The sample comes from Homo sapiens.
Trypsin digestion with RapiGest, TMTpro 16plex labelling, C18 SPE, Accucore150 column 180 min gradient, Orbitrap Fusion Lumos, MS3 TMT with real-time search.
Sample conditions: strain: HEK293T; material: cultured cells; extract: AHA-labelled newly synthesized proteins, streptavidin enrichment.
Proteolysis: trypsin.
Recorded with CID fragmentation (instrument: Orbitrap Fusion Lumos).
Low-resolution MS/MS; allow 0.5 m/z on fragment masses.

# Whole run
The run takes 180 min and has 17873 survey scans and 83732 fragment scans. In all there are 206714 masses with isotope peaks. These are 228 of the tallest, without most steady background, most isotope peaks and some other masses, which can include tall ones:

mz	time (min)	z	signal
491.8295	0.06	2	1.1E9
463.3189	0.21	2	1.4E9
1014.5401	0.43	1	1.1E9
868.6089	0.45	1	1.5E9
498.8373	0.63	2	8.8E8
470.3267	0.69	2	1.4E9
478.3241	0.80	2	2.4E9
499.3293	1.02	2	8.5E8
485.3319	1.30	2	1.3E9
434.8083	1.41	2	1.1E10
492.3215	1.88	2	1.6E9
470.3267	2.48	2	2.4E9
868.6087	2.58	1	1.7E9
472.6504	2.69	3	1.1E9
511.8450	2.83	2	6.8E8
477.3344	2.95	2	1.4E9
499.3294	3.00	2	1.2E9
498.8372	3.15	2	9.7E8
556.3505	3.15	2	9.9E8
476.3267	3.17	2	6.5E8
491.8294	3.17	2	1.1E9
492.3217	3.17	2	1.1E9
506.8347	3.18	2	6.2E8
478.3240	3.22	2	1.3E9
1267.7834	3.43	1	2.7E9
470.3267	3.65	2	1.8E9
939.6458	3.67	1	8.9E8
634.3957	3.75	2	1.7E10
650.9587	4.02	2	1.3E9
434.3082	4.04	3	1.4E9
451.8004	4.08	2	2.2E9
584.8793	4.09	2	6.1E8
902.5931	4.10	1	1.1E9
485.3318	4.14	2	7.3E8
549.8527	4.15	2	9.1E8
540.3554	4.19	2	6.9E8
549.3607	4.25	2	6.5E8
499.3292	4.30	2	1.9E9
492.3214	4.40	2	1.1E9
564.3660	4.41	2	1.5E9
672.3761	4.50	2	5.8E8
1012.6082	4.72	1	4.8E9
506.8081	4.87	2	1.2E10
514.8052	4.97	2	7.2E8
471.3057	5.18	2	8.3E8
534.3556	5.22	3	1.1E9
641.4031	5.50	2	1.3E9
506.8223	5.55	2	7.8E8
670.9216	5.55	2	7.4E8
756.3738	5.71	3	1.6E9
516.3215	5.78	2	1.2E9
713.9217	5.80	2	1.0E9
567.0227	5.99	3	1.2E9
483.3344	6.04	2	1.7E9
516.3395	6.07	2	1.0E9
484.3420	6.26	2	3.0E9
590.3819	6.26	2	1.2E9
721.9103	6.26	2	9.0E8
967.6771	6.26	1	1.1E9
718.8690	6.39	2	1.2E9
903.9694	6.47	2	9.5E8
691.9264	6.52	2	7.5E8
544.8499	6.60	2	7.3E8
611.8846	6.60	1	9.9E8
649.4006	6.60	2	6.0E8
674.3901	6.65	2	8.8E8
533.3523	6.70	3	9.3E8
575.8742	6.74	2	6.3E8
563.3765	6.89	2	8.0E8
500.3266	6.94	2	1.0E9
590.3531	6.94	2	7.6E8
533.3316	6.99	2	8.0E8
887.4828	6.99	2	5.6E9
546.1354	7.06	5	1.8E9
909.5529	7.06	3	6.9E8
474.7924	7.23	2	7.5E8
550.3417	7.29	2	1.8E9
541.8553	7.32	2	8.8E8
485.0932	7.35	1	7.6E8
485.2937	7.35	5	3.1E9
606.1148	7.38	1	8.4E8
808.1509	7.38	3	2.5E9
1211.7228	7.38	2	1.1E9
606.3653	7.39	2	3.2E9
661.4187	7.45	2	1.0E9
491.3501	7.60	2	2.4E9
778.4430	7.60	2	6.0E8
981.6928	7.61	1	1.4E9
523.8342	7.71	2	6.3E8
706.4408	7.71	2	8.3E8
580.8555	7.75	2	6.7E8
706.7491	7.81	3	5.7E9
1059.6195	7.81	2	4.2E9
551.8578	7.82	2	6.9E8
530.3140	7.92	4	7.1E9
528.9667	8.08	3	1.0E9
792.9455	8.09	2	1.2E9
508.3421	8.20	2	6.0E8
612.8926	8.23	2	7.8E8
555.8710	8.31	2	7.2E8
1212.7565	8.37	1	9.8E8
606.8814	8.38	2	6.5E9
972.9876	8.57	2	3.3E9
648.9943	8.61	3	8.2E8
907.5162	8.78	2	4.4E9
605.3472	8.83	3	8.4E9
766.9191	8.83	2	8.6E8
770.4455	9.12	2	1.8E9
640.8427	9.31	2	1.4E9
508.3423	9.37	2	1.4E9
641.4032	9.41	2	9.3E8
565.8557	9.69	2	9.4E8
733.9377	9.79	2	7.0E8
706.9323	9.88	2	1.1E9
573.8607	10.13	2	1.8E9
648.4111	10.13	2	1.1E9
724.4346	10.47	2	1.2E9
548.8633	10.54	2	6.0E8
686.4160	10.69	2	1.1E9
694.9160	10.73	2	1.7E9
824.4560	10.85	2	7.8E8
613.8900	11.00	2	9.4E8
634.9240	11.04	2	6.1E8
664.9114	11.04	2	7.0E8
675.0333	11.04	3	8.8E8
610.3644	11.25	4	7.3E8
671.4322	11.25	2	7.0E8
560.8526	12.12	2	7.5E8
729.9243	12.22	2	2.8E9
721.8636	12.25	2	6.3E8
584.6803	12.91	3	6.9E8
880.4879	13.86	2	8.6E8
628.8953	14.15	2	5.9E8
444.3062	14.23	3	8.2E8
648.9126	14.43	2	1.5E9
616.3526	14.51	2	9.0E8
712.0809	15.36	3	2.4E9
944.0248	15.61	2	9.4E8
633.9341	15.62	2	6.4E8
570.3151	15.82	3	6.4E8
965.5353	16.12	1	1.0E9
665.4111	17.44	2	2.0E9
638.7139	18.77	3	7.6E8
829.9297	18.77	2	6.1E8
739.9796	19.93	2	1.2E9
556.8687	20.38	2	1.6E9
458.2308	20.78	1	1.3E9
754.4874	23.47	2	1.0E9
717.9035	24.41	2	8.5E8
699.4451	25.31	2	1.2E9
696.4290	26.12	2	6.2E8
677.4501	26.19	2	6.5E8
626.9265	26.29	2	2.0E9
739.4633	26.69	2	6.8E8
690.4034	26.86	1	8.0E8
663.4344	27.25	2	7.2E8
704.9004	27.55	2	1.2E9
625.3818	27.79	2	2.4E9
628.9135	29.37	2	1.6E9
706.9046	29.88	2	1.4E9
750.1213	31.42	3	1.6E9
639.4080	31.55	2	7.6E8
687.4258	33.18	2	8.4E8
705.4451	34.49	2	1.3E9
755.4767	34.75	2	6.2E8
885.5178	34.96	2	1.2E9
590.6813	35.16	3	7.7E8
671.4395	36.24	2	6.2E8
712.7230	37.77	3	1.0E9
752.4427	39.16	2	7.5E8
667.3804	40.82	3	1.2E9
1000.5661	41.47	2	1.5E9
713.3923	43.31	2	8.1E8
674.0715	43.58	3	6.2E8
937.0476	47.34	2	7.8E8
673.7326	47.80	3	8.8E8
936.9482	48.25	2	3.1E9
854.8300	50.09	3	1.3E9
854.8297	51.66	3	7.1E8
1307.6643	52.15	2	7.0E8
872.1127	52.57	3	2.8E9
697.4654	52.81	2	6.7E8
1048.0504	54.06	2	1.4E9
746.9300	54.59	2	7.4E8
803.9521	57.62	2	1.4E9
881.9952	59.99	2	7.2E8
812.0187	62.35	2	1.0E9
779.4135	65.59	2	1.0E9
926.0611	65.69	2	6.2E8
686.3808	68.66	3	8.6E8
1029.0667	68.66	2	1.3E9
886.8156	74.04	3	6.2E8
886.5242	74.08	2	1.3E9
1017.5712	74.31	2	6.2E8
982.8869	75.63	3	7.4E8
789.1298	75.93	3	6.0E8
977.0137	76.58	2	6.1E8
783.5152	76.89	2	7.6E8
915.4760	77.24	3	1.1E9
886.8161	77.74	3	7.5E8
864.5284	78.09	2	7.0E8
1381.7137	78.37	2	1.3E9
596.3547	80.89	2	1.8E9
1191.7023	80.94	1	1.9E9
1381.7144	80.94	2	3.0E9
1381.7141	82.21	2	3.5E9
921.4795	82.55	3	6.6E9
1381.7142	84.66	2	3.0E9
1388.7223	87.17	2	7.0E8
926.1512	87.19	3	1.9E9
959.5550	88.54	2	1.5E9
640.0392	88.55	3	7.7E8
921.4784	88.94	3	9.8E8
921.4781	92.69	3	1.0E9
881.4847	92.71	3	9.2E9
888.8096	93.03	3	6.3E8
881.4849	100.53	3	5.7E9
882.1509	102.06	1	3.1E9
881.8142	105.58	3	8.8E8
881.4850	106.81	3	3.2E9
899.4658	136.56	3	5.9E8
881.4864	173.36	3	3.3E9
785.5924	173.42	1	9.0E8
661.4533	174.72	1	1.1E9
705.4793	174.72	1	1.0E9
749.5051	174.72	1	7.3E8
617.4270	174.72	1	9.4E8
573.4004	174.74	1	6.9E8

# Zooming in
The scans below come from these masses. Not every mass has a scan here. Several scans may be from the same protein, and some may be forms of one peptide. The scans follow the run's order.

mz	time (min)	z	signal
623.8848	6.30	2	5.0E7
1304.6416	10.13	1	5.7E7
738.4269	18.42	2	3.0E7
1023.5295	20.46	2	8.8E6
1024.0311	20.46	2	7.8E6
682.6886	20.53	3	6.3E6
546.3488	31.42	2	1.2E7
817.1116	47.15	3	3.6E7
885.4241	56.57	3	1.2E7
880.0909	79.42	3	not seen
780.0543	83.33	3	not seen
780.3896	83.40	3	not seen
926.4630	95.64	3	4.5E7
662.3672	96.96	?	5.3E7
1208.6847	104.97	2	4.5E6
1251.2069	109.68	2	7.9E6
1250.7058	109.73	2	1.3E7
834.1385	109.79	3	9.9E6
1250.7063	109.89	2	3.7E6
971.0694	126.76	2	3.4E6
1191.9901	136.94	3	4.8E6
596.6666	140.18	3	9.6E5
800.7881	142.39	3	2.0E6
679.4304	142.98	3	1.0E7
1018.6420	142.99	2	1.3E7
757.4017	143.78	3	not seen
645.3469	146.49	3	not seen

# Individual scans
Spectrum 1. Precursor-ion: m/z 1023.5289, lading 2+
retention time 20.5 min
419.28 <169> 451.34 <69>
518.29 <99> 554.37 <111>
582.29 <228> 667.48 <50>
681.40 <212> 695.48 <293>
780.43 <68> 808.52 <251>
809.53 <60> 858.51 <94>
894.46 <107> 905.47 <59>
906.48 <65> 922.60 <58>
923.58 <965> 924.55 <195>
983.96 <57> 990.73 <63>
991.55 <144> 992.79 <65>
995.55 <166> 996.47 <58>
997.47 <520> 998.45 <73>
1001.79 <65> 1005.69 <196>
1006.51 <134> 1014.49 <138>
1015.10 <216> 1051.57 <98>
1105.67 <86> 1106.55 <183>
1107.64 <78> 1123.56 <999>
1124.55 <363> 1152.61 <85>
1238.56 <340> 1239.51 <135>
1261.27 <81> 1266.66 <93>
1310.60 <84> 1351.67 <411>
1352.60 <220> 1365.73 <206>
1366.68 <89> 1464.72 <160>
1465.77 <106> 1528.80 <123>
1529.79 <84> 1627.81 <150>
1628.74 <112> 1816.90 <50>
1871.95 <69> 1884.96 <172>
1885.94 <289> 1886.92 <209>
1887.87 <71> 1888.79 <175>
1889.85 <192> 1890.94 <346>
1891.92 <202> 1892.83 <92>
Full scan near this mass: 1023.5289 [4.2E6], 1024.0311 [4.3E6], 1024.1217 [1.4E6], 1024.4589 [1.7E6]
Assigned peaks: [(518.29, "y5"), (681.40, "y6"), (894.46, "y8"), (995.55, "y9"), (1123.56, "y10"), (1238.56, "y11"), (1351.67, "y12"), (1464.72, "y13"), (1627.81, "y14"), (419.28, "b1"), (582.29, "b2"), (695.48, "b3"), (808.52, "b4"), (923.58, "b5"), (1051.57, "b6"), (1152.61, "b7"), (1266.66, "b8"), (1365.73, "b9"), (1528.80, "b10"), (1871.95, "b14"), (1106.55, "y10-NH3"), (905.47, "b5-H2O"), (906.48, "b5-NH3"), (554.37, "a2"), (667.48, "a3"), (1014.49, "precursor-H2O^2+"), (809.53, "b4 M+1"), (924.55, "b5 M+1"), (996.47, "y9 M+1"), (1107.64, "y10-NH3 M+1"), (1124.55, "y10 M+1"), (1239.51, "y11 M+1"), (1352.60, "y12 M+1"), (1366.68, "b9 M+1"), (1465.77, "y13 M+1"), (1529.79, "b10 M+1"), (1628.74, "y14 M+1")]
Candidate: [TMTpro]-NYILDQTNVYGSAQR (99%)

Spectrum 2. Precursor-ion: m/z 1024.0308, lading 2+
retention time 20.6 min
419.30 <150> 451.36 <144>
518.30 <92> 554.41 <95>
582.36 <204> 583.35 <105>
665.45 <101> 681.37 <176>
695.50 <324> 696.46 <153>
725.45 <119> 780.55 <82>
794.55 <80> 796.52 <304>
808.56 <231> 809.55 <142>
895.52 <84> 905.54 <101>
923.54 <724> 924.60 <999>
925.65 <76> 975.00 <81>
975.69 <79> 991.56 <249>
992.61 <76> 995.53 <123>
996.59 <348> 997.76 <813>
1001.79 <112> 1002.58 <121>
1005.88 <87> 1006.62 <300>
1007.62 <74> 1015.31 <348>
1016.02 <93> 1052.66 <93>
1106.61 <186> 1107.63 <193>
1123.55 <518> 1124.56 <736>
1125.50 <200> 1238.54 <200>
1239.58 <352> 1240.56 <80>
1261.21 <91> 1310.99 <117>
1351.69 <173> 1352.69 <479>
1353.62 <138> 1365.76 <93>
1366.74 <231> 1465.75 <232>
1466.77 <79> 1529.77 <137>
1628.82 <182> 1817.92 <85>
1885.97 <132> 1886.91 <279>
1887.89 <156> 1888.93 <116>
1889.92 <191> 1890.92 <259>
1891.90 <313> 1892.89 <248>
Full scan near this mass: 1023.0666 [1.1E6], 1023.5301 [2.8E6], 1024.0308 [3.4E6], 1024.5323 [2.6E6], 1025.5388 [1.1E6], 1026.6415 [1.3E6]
Against scan 1, this peptide measures about 1.00 Da heavier. Recurring here: scan 1's b1, b2, b3, b4, b5, y5, y6 and y9.
Assigned peaks: [(518.30, "y5"), (681.37, "y6"), (995.53, "y9"), (1124.56, "y10"), (1239.58, "y11"), (1352.69, "y12"), (1465.75, "y13"), (1628.82, "y14"), (419.30, "b1"), (582.36, "b2"), (695.50, "b3"), (808.56, "b4"), (923.54, "b5"), (1052.66, "b6"), (1366.74, "b9"), (1529.77, "b10"), (1106.61, "y10-H2O"), (1107.63, "y10-NH3"), (905.54, "b5-H2O"), (554.41, "a2"), (895.52, "a5"), (780.55, "a4 or y7"), (1015.31, "precursor-H2O^2+"), (583.35, "b2 M+1"), (696.46, "b3 M+1"), (809.55, "b4 M+1"), (1125.50, "y10 M+1"), (1240.56, "y11 M+1"), (1353.62, "y12 M+1"), (1466.77, "y13 M+1")]
Candidate: [TMTpro]-NYILDQ[Deamidated]TNVYGSAQR (65%) / [TMTpro]-NYILDQTN[Deamidated]VYGSAQR (30%)
The site of the modification is ambiguous.

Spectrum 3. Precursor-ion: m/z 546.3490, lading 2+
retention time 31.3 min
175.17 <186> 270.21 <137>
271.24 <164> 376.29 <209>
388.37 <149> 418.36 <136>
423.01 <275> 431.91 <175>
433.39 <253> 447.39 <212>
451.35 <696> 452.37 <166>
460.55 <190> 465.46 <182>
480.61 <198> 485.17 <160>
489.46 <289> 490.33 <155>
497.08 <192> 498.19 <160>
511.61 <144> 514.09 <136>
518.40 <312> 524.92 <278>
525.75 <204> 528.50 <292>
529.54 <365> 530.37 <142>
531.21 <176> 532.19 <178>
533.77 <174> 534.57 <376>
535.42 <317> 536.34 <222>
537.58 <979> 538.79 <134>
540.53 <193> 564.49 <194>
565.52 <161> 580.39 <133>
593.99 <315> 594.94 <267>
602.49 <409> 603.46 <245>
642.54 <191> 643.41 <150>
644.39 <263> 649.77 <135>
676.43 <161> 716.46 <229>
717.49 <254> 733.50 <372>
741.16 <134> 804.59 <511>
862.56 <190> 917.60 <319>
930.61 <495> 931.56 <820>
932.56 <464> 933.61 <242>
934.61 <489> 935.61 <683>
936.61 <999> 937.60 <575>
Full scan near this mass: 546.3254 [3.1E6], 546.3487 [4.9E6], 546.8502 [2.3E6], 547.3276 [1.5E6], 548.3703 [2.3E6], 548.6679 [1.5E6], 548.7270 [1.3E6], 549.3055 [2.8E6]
Assigned peaks: [(175.17, "y1"), (490.33, "y4"), (603.46, "y5"), (716.46, "y6"), (376.29, "b1"), (489.46, "b2"), (602.49, "b3"), (733.50, "b4"), (804.59, "b5"), (917.60, "b6"), (270.21, "y2-H2O"), (271.24, "y2-NH3"), (537.58, "precursor-H2O^2+")]
Candidate: [TMTpro]-AILMALR (99%)

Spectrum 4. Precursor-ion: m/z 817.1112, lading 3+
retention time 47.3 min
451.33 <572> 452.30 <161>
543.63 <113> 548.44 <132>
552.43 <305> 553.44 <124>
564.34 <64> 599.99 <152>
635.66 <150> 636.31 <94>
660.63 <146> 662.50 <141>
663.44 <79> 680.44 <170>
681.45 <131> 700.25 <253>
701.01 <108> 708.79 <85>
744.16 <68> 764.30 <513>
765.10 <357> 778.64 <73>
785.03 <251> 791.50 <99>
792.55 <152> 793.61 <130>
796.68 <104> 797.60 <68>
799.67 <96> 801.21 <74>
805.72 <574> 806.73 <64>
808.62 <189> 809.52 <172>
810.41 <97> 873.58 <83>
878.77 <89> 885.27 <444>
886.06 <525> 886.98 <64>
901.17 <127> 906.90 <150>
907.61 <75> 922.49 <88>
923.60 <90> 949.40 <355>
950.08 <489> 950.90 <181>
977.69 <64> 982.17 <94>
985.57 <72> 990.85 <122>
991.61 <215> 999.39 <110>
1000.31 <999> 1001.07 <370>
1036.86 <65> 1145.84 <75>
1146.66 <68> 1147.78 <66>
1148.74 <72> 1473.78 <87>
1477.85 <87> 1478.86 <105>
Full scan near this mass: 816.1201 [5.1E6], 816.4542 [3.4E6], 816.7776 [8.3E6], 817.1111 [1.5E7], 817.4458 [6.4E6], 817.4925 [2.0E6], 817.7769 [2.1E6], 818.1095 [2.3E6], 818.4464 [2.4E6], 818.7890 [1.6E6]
Assigned peaks: [(451.33, "y1"), (552.43, "y2"), (680.44, "y3"), (922.49, "y5"), (636.31, "b9^2+"), (700.25, "b10^2+"), (764.30, "b11^2+"), (885.27, "b13^2+"), (949.40, "b14^2+"), (1000.31, "b15^2+"), (662.50, "y3-H2O"), (791.50, "y4-H2O"), (792.55, "y4-NH3"), (452.30, "y1 M+1"), (553.44, "y2 M+1")]
Candidate: [TMTpro]-HSQ[Deamidated]AVEELAEQLEQTK[TMTpro] (50%) / [TMTpro]-HSQAVEELAEQLEQTK[TMTpro] via the M+1 peak (35%) / [TMTpro]-HSQAVEELAEQ[Deamidated]LEQTK[TMTpro] (10%)

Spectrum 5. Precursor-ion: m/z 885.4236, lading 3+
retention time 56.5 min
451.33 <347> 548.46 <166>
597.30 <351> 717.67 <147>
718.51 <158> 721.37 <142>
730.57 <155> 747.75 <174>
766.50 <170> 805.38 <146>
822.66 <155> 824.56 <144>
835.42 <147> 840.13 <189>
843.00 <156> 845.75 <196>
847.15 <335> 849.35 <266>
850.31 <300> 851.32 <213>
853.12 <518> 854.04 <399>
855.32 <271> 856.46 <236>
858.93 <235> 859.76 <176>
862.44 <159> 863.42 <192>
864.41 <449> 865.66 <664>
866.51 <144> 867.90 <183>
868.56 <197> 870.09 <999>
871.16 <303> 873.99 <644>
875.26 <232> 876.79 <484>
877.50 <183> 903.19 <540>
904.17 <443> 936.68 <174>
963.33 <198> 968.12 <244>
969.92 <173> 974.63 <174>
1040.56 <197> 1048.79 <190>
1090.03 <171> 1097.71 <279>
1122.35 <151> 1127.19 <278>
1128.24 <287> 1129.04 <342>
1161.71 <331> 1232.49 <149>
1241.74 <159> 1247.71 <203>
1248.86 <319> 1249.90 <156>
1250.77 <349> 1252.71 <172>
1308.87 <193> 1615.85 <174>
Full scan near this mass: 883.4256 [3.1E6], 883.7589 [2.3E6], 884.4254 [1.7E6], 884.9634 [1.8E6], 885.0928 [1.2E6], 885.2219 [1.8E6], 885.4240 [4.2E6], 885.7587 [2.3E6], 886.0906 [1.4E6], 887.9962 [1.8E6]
Assigned peaks: [(849.35, "y7"), (718.51, "b9^2+"), (847.15, "b11^2+"), (903.19, "b12^2+"), (968.12, "b13^2+"), (1161.71, "b16^2+"), (805.38, "b4-H2O")]
Candidate: [TMTpro]-M[Oxidation]QQN[Deamidated]IQELEEQLEEEESAR (15%) / [TMTpro]-M[Oxidation]Q[Deamidated]QNIQELEEQLEEEESAR (10%) / [TMTpro]-M[Oxidation]QQ[Deamidated]NIQELEEQLEEEESAR (10%)
The site of the modification is ambiguous.

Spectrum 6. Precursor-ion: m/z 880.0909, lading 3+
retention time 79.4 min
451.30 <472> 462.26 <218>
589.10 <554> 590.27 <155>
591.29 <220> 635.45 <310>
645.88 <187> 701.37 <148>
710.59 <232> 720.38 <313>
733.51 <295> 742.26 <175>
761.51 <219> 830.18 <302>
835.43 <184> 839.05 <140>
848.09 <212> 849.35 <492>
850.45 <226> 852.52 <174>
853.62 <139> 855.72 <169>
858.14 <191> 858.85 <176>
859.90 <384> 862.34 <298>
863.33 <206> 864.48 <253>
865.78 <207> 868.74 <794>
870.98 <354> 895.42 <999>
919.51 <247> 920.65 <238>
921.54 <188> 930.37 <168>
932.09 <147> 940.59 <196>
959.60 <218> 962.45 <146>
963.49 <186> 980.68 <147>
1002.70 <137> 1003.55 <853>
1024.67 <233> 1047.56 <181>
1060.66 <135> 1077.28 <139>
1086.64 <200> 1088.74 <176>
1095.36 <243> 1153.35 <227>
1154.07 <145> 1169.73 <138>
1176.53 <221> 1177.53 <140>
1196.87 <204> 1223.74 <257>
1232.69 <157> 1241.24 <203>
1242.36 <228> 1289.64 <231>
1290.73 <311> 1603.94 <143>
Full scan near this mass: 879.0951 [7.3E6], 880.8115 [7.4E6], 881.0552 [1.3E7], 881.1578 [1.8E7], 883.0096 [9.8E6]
Assigned peaks: [(462.26, "y4"), (591.29, "y5"), (720.38, "y6"), (849.35, "y7"), (962.45, "y8"), (859.90, "y14^2+"), (1290.73, "b8"), (710.59, "b9^2+"), (839.05, "b11^2+"), (895.42, "b12^2+"), (1024.67, "b14^2+"), (1232.69, "b18^2+"), (701.37, "b9-H2O^2+"), (830.18, "b11-H2O^2+"), (1223.74, "b18-H2O^2+"), (850.45, "y7 M+1")]
Candidate: [TMTpro]-MQQN[Deamidated]IQELEEQLEEEESAR (25%) / [TMTpro]-MQ[Deamidated]QNIQELEEQLEEEESAR (20%) / [TMTpro]-MQQ[Deamidated]NIQELEEQLEEEESAR (20%) / [TMTpro]-MQQNIQ[Deamidated]ELEEQLEEEESAR (10%)
The site of the modification is ambiguous.

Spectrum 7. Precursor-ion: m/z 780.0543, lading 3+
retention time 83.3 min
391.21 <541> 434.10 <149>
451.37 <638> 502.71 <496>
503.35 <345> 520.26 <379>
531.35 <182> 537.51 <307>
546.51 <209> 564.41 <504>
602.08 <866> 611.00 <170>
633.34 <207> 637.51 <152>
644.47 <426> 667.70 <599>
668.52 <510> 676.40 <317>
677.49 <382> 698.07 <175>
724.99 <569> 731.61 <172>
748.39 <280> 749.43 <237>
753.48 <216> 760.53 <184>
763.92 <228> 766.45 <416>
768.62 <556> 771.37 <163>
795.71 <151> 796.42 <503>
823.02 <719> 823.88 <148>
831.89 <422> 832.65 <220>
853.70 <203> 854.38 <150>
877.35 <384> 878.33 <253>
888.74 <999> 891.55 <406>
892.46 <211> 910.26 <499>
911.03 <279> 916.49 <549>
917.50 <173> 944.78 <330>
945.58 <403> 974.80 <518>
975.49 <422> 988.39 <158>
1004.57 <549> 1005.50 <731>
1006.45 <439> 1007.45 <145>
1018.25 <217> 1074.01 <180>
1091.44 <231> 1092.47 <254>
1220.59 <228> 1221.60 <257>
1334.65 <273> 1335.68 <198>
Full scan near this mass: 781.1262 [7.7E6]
Assigned peaks: [(391.21, "y3"), (520.26, "y4"), (633.34, "y5"), (748.39, "y6"), (877.35, "y7"), (1005.50, "y8"), (503.35, "y8^2+"), (1334.65, "y11"), (831.89, "y14^2+"), (676.40, "b3"), (891.55, "b5"), (1004.57, "b6"), (546.51, "b7^2+"), (1220.59, "b8"), (611.00, "b8^2+"), (731.61, "b10^2+"), (853.70, "b12^2+"), (910.26, "b13^2+"), (974.80, "b14^2+"), (1018.25, "b15^2+"), (602.08, "b8-H2O^2+"), (667.70, "b9^2+ or y11^2+"), (878.33, "y7 M+1"), (892.46, "b5 M+1"), (1006.45, "y8 M+1"), (1335.68, "y11 M+1")]
Candidate: [TMTpro]-ELESQISELQEDLESER (99%)

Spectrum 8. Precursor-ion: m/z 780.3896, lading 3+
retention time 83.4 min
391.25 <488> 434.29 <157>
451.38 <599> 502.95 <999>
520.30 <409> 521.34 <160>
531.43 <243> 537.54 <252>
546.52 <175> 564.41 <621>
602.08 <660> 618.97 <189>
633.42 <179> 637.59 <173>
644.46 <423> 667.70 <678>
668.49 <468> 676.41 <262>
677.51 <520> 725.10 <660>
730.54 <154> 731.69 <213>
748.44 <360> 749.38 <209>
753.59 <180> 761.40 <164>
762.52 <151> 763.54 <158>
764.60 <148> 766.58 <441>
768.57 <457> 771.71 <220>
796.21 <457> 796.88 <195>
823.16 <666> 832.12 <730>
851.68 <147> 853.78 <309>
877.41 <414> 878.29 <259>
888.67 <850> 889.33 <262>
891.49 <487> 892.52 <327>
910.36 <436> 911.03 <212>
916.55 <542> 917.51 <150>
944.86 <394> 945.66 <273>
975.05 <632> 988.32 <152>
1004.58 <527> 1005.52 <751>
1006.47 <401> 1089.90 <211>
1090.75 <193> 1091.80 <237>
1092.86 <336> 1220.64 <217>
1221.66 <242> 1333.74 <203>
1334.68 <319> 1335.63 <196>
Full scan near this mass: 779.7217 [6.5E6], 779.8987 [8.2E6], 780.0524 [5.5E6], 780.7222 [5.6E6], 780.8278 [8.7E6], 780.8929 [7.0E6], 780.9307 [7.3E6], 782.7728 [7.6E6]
Against scan 7, this peptide measures about 1.01 Da heavier. Shared peaks include scan 7's b12^2+, b13^2+, b14^2+, y3, y4, y5, y6 and y7.
Assigned peaks: [(391.25, "y3"), (520.30, "y4"), (633.42, "y5"), (748.44, "y6"), (877.41, "y7"), (725.10, "y12^2+"), (434.29, "b1"), (676.41, "b3"), (763.54, "b4"), (891.49, "b5"), (1004.58, "b6"), (546.52, "b7^2+"), (1220.64, "b8"), (1333.74, "b9"), (667.70, "b9^2+"), (796.88, "b11^2+"), (853.78, "b12^2+"), (910.36, "b13^2+"), (975.05, "b14^2+"), (602.08, "b8-H2O^2+"), (521.34, "y4 M+1"), (749.38, "y6 M+1"), (878.29, "y7 M+1"), (892.52, "b5 M+1")]
Candidate: [TMTpro]-ELESQISELQ[Deamidated]EDLESER (80%) / [TMTpro]-ELESQISELQEDLESER via the M+1 peak (10%)

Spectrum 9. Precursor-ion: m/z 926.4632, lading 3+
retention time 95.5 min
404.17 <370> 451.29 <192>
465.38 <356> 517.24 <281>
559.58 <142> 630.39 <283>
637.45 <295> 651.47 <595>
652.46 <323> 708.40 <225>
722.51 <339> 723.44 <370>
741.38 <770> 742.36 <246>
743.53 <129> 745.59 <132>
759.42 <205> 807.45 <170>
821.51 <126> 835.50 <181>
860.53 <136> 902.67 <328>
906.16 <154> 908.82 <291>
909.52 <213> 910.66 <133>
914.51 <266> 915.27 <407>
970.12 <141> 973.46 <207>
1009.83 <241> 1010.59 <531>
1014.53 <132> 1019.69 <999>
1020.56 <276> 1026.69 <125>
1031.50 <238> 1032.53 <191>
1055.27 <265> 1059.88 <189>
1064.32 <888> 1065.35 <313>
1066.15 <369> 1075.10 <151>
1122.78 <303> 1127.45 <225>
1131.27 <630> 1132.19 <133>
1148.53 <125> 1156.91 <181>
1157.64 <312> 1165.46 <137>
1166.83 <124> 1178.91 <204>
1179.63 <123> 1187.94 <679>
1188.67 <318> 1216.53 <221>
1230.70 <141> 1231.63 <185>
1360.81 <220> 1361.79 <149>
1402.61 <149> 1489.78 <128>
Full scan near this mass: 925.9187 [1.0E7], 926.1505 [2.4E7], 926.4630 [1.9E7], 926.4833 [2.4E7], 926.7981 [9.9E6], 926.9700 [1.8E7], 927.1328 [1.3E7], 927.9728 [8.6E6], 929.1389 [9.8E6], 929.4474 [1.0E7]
Assigned peaks: [(404.17, "y3"), (517.24, "y4"), (630.39, "y5"), (759.42, "y6"), (1031.50, "y9"), (1231.63, "b8"), (1360.81, "b9"), (1489.78, "b10"), (745.59, "b10^2+"), (902.67, "b13^2+"), (1009.83, "b15^2+"), (1131.27, "b17^2+"), (1187.94, "b18^2+"), (1014.53, "y9-NH3"), (821.51, "y14-H2O^2+"), (860.53, "y7 or b5"), (1032.53, "y9 M+1"), (1361.79, "b9 M+1")]
Candidate: [TMTpro]-IAQ[Deamidated]LEEELEEEQGNTELINDR (70%)

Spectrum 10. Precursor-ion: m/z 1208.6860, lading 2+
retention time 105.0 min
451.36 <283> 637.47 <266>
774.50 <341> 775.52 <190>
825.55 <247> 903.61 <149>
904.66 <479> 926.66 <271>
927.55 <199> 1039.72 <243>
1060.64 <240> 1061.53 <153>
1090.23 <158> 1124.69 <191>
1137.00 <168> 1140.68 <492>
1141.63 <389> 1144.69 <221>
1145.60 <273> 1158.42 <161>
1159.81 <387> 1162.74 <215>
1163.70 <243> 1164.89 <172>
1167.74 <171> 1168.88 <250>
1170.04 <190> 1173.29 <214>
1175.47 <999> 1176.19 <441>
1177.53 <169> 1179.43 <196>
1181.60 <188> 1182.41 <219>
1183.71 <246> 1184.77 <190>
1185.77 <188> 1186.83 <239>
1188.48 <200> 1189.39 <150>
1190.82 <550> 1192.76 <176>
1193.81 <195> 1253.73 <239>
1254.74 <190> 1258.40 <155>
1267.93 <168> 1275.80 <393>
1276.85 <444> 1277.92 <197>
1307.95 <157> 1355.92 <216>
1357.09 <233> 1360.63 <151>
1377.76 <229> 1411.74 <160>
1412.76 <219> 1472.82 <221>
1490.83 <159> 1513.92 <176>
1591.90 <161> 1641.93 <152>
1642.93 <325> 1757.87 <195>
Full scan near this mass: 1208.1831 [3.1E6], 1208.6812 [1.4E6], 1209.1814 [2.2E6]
Assigned peaks: [(451.36, "y1"), (637.47, "y2"), (825.55, "y4"), (926.66, "y5"), (1039.72, "y6"), (1140.68, "y7"), (1253.73, "y8"), (1411.74, "y10"), (1641.93, "y12"), (775.52, "b4"), (904.66, "b5"), (1163.70, "b8"), (1276.85, "b9"), (1377.76, "b10"), (1490.83, "b11"), (1591.90, "b12"), (1145.60, "b8-H2O"), (1472.82, "b11-H2O"), (927.55, "y5 M+1"), (1141.63, "y7 M+1"), (1164.89, "b8 M+1"), (1254.74, "y8 M+1"), (1277.92, "b9 M+1")]
Candidate: [TMTpro]-Q[Deamidated]LLDETSAITLTSTWK[TMTpro] (65%) / [TMTpro]-QLLDETSAITLTSTWK[TMTpro] via the M+1 peak (25%)
The 1 Da shift has two readings: isotope or deamidation.

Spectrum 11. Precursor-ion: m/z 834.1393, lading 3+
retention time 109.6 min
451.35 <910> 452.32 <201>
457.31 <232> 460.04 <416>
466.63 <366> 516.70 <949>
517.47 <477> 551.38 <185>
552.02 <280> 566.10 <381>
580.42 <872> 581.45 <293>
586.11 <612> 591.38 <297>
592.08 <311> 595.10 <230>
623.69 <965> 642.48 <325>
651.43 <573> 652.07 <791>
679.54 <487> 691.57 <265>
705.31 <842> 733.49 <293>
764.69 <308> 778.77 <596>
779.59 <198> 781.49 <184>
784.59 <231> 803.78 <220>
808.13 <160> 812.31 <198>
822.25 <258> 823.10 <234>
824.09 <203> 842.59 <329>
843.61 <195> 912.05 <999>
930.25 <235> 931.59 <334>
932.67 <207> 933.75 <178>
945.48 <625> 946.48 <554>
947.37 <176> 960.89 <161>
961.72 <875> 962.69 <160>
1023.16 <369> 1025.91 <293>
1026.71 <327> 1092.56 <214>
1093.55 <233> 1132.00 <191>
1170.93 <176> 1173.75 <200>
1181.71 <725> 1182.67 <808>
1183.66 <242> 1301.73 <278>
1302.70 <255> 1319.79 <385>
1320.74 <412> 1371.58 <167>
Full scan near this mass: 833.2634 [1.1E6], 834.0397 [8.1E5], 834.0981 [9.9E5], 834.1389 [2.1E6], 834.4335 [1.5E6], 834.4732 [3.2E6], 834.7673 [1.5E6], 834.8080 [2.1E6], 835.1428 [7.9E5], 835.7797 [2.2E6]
Assigned peaks: [(451.35, "y1"), (580.42, "y2"), (679.54, "y3"), (842.59, "y4"), (1181.71, "y7"), (591.38, "y7^2+"), (691.57, "y9^2+"), (733.49, "b4"), (931.59, "b6"), (1319.79, "b10"), (1025.91, "b16^2+"), (551.38, "b8-H2O^2+"), (595.10, "b9-H2O^2+"), (1301.73, "b10-H2O"), (651.43, "b10-H2O^2+"), (764.69, "b12-H2O^2+"), (452.32, "y1 M+1"), (581.45, "y2 M+1"), (843.61, "y4 M+1"), (932.67, "b6 M+1"), (1302.70, "b10-H2O M+1")]
Candidate: [TMTpro]-GEIEVVTSSLPELYVEK[TMTpro] (99%)

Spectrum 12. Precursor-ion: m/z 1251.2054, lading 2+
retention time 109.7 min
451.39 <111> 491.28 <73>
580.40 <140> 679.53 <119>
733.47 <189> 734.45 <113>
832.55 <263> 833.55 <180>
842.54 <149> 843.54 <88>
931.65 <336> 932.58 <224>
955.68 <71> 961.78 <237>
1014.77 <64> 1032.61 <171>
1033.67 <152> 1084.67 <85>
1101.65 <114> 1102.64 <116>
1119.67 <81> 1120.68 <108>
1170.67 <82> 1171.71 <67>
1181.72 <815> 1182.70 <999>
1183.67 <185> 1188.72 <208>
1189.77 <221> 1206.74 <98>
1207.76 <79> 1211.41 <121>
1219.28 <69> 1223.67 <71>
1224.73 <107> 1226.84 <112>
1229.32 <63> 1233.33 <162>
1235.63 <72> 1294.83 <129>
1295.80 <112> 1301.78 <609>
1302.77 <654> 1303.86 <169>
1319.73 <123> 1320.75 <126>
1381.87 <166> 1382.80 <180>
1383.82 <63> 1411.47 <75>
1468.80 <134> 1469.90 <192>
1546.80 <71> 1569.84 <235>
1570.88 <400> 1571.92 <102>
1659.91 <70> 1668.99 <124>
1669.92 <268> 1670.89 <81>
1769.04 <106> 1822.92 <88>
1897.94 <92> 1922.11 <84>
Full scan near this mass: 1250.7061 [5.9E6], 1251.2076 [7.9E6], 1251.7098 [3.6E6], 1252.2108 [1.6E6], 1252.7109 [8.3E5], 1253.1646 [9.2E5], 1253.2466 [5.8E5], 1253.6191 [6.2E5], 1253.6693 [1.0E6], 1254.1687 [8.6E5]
Assigned peaks: [(451.39, "y1"), (580.40, "y2"), (679.53, "y3"), (842.54, "y4"), (955.68, "y5"), (1084.67, "y6"), (1181.72, "y7"), (1294.83, "y8"), (1381.87, "y9"), (1468.80, "y10"), (1569.84, "y11"), (1668.99, "y12"), (491.28, "b2"), (733.47, "b4"), (832.55, "b5"), (931.65, "b6"), (1032.61, "b7"), (1119.67, "b8"), (1206.74, "b9"), (1319.73, "b10"), (1014.77, "b7-H2O"), (1101.65, "b8-H2O"), (1188.72, "b9-H2O"), (1301.78, "b10-H2O"), (734.45, "b4 M+1"), (833.55, "b5 M+1"), (843.54, "y4 M+1"), (932.58, "b6 M+1"), (1207.76, "b9 M+1"), (1295.80, "y8 M+1"), (1320.75, "b10 M+1"), (1382.80, "y9 M+1")]
Candidate: [TMTpro]-GEIEVVTSSLPELYVEK[TMTpro] via the M+1 peak (99%)

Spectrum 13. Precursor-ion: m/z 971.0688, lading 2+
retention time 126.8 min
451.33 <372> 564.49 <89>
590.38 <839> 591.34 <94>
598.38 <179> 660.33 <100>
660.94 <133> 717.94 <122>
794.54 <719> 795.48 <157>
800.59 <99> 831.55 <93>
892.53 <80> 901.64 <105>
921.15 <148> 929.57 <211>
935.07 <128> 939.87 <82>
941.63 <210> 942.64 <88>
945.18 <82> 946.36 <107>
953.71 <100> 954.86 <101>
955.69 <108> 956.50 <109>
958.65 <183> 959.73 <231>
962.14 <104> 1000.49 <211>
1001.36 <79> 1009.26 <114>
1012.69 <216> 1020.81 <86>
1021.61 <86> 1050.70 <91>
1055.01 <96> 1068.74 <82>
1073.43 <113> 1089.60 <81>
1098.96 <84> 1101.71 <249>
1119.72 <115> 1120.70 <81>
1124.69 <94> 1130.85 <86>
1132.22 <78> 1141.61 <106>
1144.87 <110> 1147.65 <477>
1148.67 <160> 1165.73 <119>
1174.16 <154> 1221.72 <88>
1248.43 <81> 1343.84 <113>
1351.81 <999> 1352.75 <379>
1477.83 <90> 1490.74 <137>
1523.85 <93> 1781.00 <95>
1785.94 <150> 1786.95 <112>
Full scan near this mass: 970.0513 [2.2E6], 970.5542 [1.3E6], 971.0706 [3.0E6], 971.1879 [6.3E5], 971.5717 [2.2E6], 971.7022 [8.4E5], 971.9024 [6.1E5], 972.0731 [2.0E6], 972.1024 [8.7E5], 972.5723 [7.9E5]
Assigned peaks: [(451.33, "y1"), (598.38, "y2"), (794.54, "y4"), (941.63, "y5"), (1012.69, "y6"), (1141.61, "y7"), (1351.81, "y9"), (1523.85, "y11"), (590.38, "b3"), (800.59, "b5"), (929.57, "b6"), (1000.49, "b7"), (1147.65, "b8"), (1343.84, "b10"), (1490.74, "b11"), (1124.69, "y7-NH3"), (962.14, "precursor-H2O^2+"), (591.34, "b3 M+1"), (795.48, "y4 M+1"), (942.64, "y5 M+1"), (1001.36, "b7 M+1"), (1148.67, "b8 M+1"), (1352.75, "y9 M+1")]
Candidate: [TMTpro]-LGDPLEAFPVFK[TMTpro] (99%)

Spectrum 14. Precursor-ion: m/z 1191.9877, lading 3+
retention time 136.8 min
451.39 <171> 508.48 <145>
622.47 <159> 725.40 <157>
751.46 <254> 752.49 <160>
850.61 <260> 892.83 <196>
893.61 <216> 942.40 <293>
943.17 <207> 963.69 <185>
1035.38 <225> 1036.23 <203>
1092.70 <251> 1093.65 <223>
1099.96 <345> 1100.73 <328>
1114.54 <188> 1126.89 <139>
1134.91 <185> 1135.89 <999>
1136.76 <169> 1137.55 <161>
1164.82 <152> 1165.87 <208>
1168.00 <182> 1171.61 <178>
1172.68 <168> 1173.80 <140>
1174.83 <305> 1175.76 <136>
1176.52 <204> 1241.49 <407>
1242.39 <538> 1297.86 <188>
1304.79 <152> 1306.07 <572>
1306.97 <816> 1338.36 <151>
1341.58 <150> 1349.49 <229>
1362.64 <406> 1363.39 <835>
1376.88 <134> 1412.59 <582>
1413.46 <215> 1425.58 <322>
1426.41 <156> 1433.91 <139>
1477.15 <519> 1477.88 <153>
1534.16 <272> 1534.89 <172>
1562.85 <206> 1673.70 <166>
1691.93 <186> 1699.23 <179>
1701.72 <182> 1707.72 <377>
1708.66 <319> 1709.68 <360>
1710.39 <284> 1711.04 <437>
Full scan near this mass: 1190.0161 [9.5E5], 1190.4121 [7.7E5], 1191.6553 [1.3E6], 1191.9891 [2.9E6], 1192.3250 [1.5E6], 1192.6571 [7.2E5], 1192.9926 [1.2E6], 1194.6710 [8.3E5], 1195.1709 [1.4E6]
Assigned peaks: no ion series assigned
Candidate: no peptide assigned

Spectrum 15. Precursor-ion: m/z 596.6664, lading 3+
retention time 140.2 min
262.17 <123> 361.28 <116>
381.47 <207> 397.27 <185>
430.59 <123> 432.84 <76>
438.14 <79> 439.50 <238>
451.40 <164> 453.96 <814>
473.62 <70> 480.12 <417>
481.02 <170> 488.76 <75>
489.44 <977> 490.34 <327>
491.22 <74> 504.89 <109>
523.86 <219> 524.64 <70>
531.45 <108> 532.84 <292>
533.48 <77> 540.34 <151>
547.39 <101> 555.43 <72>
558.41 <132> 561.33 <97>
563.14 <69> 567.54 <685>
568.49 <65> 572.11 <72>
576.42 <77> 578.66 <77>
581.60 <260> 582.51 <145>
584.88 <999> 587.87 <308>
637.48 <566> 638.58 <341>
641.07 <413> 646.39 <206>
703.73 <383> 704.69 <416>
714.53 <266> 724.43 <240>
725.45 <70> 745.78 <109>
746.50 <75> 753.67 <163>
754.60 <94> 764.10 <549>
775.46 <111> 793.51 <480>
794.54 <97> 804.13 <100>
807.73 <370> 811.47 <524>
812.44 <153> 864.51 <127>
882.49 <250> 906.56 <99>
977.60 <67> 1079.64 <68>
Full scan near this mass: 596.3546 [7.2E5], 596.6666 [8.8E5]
Assigned peaks: [(262.17, "y2"), (361.28, "y3"), (490.34, "y4"), (637.48, "y5"), (724.43, "y6"), (811.47, "y7"), (882.49, "y8"), (572.11, "y10^2+"), (646.39, "b3"), (793.51, "b4"), (906.56, "b5"), (532.84, "b7^2+"), (576.42, "b8^2+"), (714.53, "b10^2+"), (764.10, "b11^2+"), (807.73, "b12^2+"), (864.51, "y8-H2O"), (432.84, "y8-H2O^2+"), (775.46, "b4-H2O"), (523.86, "b7-H2O^2+"), (567.54, "b8-H2O^2+"), (641.07, "b9-H2O^2+"), (397.27, "y7-H2O^2+ or b4^2+"), (489.44, "a2 or b6^2+"), (491.22, "y4 M+1"), (725.45, "y6 M+1"), (794.54, "b4 M+1"), (812.44, "y7 M+1")]
Candidate: [TMTpro]-VLEFLASSFEVSR (99%)

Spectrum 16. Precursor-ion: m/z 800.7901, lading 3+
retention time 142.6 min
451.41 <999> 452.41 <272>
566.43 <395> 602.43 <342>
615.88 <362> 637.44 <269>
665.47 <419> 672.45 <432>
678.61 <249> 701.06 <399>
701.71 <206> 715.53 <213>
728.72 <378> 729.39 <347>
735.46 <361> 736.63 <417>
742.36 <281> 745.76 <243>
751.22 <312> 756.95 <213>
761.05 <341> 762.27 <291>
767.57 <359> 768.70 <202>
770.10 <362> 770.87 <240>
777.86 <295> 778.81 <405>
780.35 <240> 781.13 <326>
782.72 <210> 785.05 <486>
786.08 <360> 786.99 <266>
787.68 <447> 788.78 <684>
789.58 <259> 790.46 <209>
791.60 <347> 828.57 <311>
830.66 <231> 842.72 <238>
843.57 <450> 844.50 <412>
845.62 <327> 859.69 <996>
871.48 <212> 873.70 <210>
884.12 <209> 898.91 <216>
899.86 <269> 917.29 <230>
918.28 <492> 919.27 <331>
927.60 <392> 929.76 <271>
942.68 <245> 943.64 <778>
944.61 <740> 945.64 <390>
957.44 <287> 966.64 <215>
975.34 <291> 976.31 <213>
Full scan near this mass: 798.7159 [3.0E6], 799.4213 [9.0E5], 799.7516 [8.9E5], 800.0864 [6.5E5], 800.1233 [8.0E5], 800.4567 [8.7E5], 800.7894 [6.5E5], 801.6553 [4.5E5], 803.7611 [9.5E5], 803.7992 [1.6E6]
Assigned peaks: [(451.41, "y1"), (566.43, "y2"), (665.47, "y3"), (828.57, "y4"), (929.76, "y5"), (615.88, "b9^2+"), (672.45, "b10^2+"), (701.06, "b11^2+"), (736.63, "b12^2+"), (918.28, "b15^2+"), (452.41, "y1 M+1")]
Candidate: [TMTpro]-EAAVEALELLGATYVDK[TMTpro] (90%)

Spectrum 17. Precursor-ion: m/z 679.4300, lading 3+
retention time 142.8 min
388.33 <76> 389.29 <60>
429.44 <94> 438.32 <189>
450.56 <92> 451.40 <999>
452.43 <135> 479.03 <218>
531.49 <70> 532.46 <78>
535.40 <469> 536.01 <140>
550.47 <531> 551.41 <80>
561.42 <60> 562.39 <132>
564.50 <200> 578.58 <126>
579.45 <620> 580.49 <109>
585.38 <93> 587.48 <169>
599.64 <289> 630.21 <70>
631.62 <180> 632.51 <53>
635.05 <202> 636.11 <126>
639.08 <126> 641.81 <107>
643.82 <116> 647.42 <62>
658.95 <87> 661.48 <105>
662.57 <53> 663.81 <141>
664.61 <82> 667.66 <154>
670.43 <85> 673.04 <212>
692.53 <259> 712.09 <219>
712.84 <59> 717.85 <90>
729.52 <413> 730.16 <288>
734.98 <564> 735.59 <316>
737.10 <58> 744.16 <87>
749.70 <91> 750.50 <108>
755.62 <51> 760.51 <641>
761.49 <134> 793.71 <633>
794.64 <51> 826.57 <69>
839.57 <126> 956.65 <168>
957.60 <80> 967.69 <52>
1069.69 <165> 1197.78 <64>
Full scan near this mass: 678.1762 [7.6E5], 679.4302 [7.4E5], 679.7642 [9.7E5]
Assigned peaks: [(451.40, "y1"), (579.45, "y2"), (692.53, "y3"), (839.57, "y4"), (967.69, "y5"), (639.08, "y8^2+"), (647.42, "b4"), (760.51, "b5"), (429.44, "b6^2+"), (956.65, "b7"), (479.03, "b7^2+"), (1069.69, "b8"), (535.40, "b8^2+"), (1197.78, "b9"), (599.64, "b9^2+"), (673.04, "b10^2+"), (729.52, "b11^2+"), (793.71, "b12^2+"), (561.42, "y2-H2O"), (562.39, "y2-NH3"), (452.43, "y1 M+1"), (580.49, "y2 M+1"), (761.49, "b5 M+1"), (957.60, "b7 M+1")]
Candidate: [TMTpro]-AGTLLPVIQFLQK[TMTpro] (99%)

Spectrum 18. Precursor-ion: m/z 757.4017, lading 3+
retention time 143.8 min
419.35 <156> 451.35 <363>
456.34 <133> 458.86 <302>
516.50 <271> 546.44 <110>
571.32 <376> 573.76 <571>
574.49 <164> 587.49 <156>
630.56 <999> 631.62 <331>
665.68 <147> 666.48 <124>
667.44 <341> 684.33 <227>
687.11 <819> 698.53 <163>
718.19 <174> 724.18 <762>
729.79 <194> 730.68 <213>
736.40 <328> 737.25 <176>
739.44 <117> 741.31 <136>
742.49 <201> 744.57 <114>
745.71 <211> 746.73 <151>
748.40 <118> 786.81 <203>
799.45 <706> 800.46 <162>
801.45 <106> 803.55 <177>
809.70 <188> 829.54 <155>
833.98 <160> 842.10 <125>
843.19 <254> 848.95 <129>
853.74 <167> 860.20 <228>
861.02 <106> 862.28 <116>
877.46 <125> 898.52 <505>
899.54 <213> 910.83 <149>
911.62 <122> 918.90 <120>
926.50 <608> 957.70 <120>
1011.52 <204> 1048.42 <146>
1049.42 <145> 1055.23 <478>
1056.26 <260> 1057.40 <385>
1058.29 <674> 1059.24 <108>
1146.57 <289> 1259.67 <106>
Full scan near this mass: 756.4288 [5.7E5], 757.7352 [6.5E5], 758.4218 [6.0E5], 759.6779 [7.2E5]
Assigned peaks: [(456.34, "y3"), (571.32, "y4"), (684.33, "y5"), (799.45, "y6"), (898.52, "y7"), (1011.52, "y8"), (546.44, "b2"), (803.55, "b4"), (1146.57, "b7"), (1259.67, "b8"), (630.56, "b8^2+"), (687.11, "b9^2+"), (736.40, "b10^2+"), (800.46, "y6 M+1")]
Candidate: [TMTpro]-LQQELDDLLVDLDH[Oxidation]QR (75%)

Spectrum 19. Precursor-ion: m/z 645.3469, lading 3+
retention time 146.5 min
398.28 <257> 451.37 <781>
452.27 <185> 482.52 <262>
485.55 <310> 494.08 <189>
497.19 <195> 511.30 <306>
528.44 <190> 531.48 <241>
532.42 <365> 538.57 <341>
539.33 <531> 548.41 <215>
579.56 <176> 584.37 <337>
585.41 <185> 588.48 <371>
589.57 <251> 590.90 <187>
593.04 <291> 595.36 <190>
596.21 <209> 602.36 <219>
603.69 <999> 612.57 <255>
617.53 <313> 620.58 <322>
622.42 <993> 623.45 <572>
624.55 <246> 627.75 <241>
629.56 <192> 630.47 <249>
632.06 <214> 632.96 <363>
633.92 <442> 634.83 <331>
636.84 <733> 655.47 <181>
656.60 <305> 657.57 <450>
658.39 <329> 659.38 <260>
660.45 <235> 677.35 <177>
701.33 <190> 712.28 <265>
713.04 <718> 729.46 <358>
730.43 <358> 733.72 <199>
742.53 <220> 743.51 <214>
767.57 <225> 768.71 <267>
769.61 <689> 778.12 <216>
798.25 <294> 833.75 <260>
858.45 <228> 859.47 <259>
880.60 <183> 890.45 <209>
Assigned peaks: [(398.28, "y3"), (511.30, "y4"), (729.46, "y6"), (858.45, "y7"), (622.42, "b3"), (603.69, "b8^2+"), (833.75, "b12^2+")]
Candidate: [TMTpro]-GFIPEDLEAFIELH (90%)

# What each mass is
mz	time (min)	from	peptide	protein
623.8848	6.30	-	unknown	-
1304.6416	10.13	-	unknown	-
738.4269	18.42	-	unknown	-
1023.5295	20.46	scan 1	[TMTpro]-NYILDQTNVYGSAQR	HNRNPUL1
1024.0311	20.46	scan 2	[TMTpro]-NYILDQ[Deamidated]TNVYGSAQR (site uncertain)	HNRNPUL1
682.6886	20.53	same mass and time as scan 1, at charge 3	[TMTpro]-NYILDQTNVYGSAQR	HNRNPUL1
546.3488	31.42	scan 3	[TMTpro]-AILMALR	PWP2
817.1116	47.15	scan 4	[TMTpro]-HSQ[Deamidated]AVEELAEQLEQTK[TMTpro] (modification uncertain)	MYH9
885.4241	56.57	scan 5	[TMTpro]-M[Oxidation]QQN[Deamidated]IQELEEQLEEEESAR (only a guess)	MYH9, if the peptide is right
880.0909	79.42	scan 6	[TMTpro]-MQQN[Deamidated]IQELEEQLEEEESAR (only a guess)	MYH9, if the peptide is right
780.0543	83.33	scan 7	[TMTpro]-ELESQISELQEDLESER	MYH9
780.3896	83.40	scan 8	[TMTpro]-ELESQISELQ[Deamidated]EDLESER (modification uncertain)	MYH9
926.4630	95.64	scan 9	[TMTpro]-IAQ[Deamidated]LEEELEEEQGNTELINDR (uncertain)	MYH9, if the peptide is right
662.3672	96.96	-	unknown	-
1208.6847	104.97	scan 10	[TMTpro]-Q[Deamidated]LLDETSAITLTSTWK[TMTpro] (uncertain)	TCERG1
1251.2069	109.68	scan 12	[TMTpro]-GEIEVVTSSLPELYVEK[TMTpro] via the M+1 peak	PWP2
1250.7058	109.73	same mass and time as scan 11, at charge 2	[TMTpro]-GEIEVVTSSLPELYVEK[TMTpro]	PWP2
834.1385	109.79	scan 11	[TMTpro]-GEIEVVTSSLPELYVEK[TMTpro]	PWP2
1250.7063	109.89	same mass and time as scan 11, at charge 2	[TMTpro]-GEIEVVTSSLPELYVEK[TMTpro]	PWP2
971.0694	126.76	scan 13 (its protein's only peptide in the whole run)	[TMTpro]-LGDPLEAFPVFK[TMTpro]	NAA40 (rests on one peptide)
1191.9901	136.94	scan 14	unknown	-
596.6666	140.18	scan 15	[TMTpro]-VLEFLASSFEVSR	PWP2
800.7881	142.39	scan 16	[TMTpro]-EAAVEALELLGATYVDK[TMTpro]	FEM1A
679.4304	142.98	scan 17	[TMTpro]-AGTLLPVIQFLQK[TMTpro]	PWP2
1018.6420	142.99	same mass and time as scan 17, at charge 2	[TMTpro]-AGTLLPVIQFLQK[TMTpro]	PWP2
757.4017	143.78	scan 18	[TMTpro]-LQQELDDLLVDLDH[Oxidation]QR (uncertain)	MYH9, if the peptide is right
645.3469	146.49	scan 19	[TMTpro]-GFIPEDLEAFIELH	FEM1A

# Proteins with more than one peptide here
- Scans 3, 11, 12, 15 and 17: 4 peptides of Periodic tryptophan protein 2 homolog (PWP2, Q15269). These scans cover residues 762-768, 785-814 and 838-850 of its 919 residues.
- Scans 4, 7 and 8: 2 peptides of Myosin-9 (MYH9, P35579). These scans cover residues 1108-1124 and 1194-1209 of its 1960 residues. Scans 5, 6, 9 and 18 may belong here too.
- Scans 16 and 19: 2 peptides of Protein fem-1 homolog A (FEM1A, Q9BSK4). These scans cover residues 295-311 and 656-669 of its 669 residues.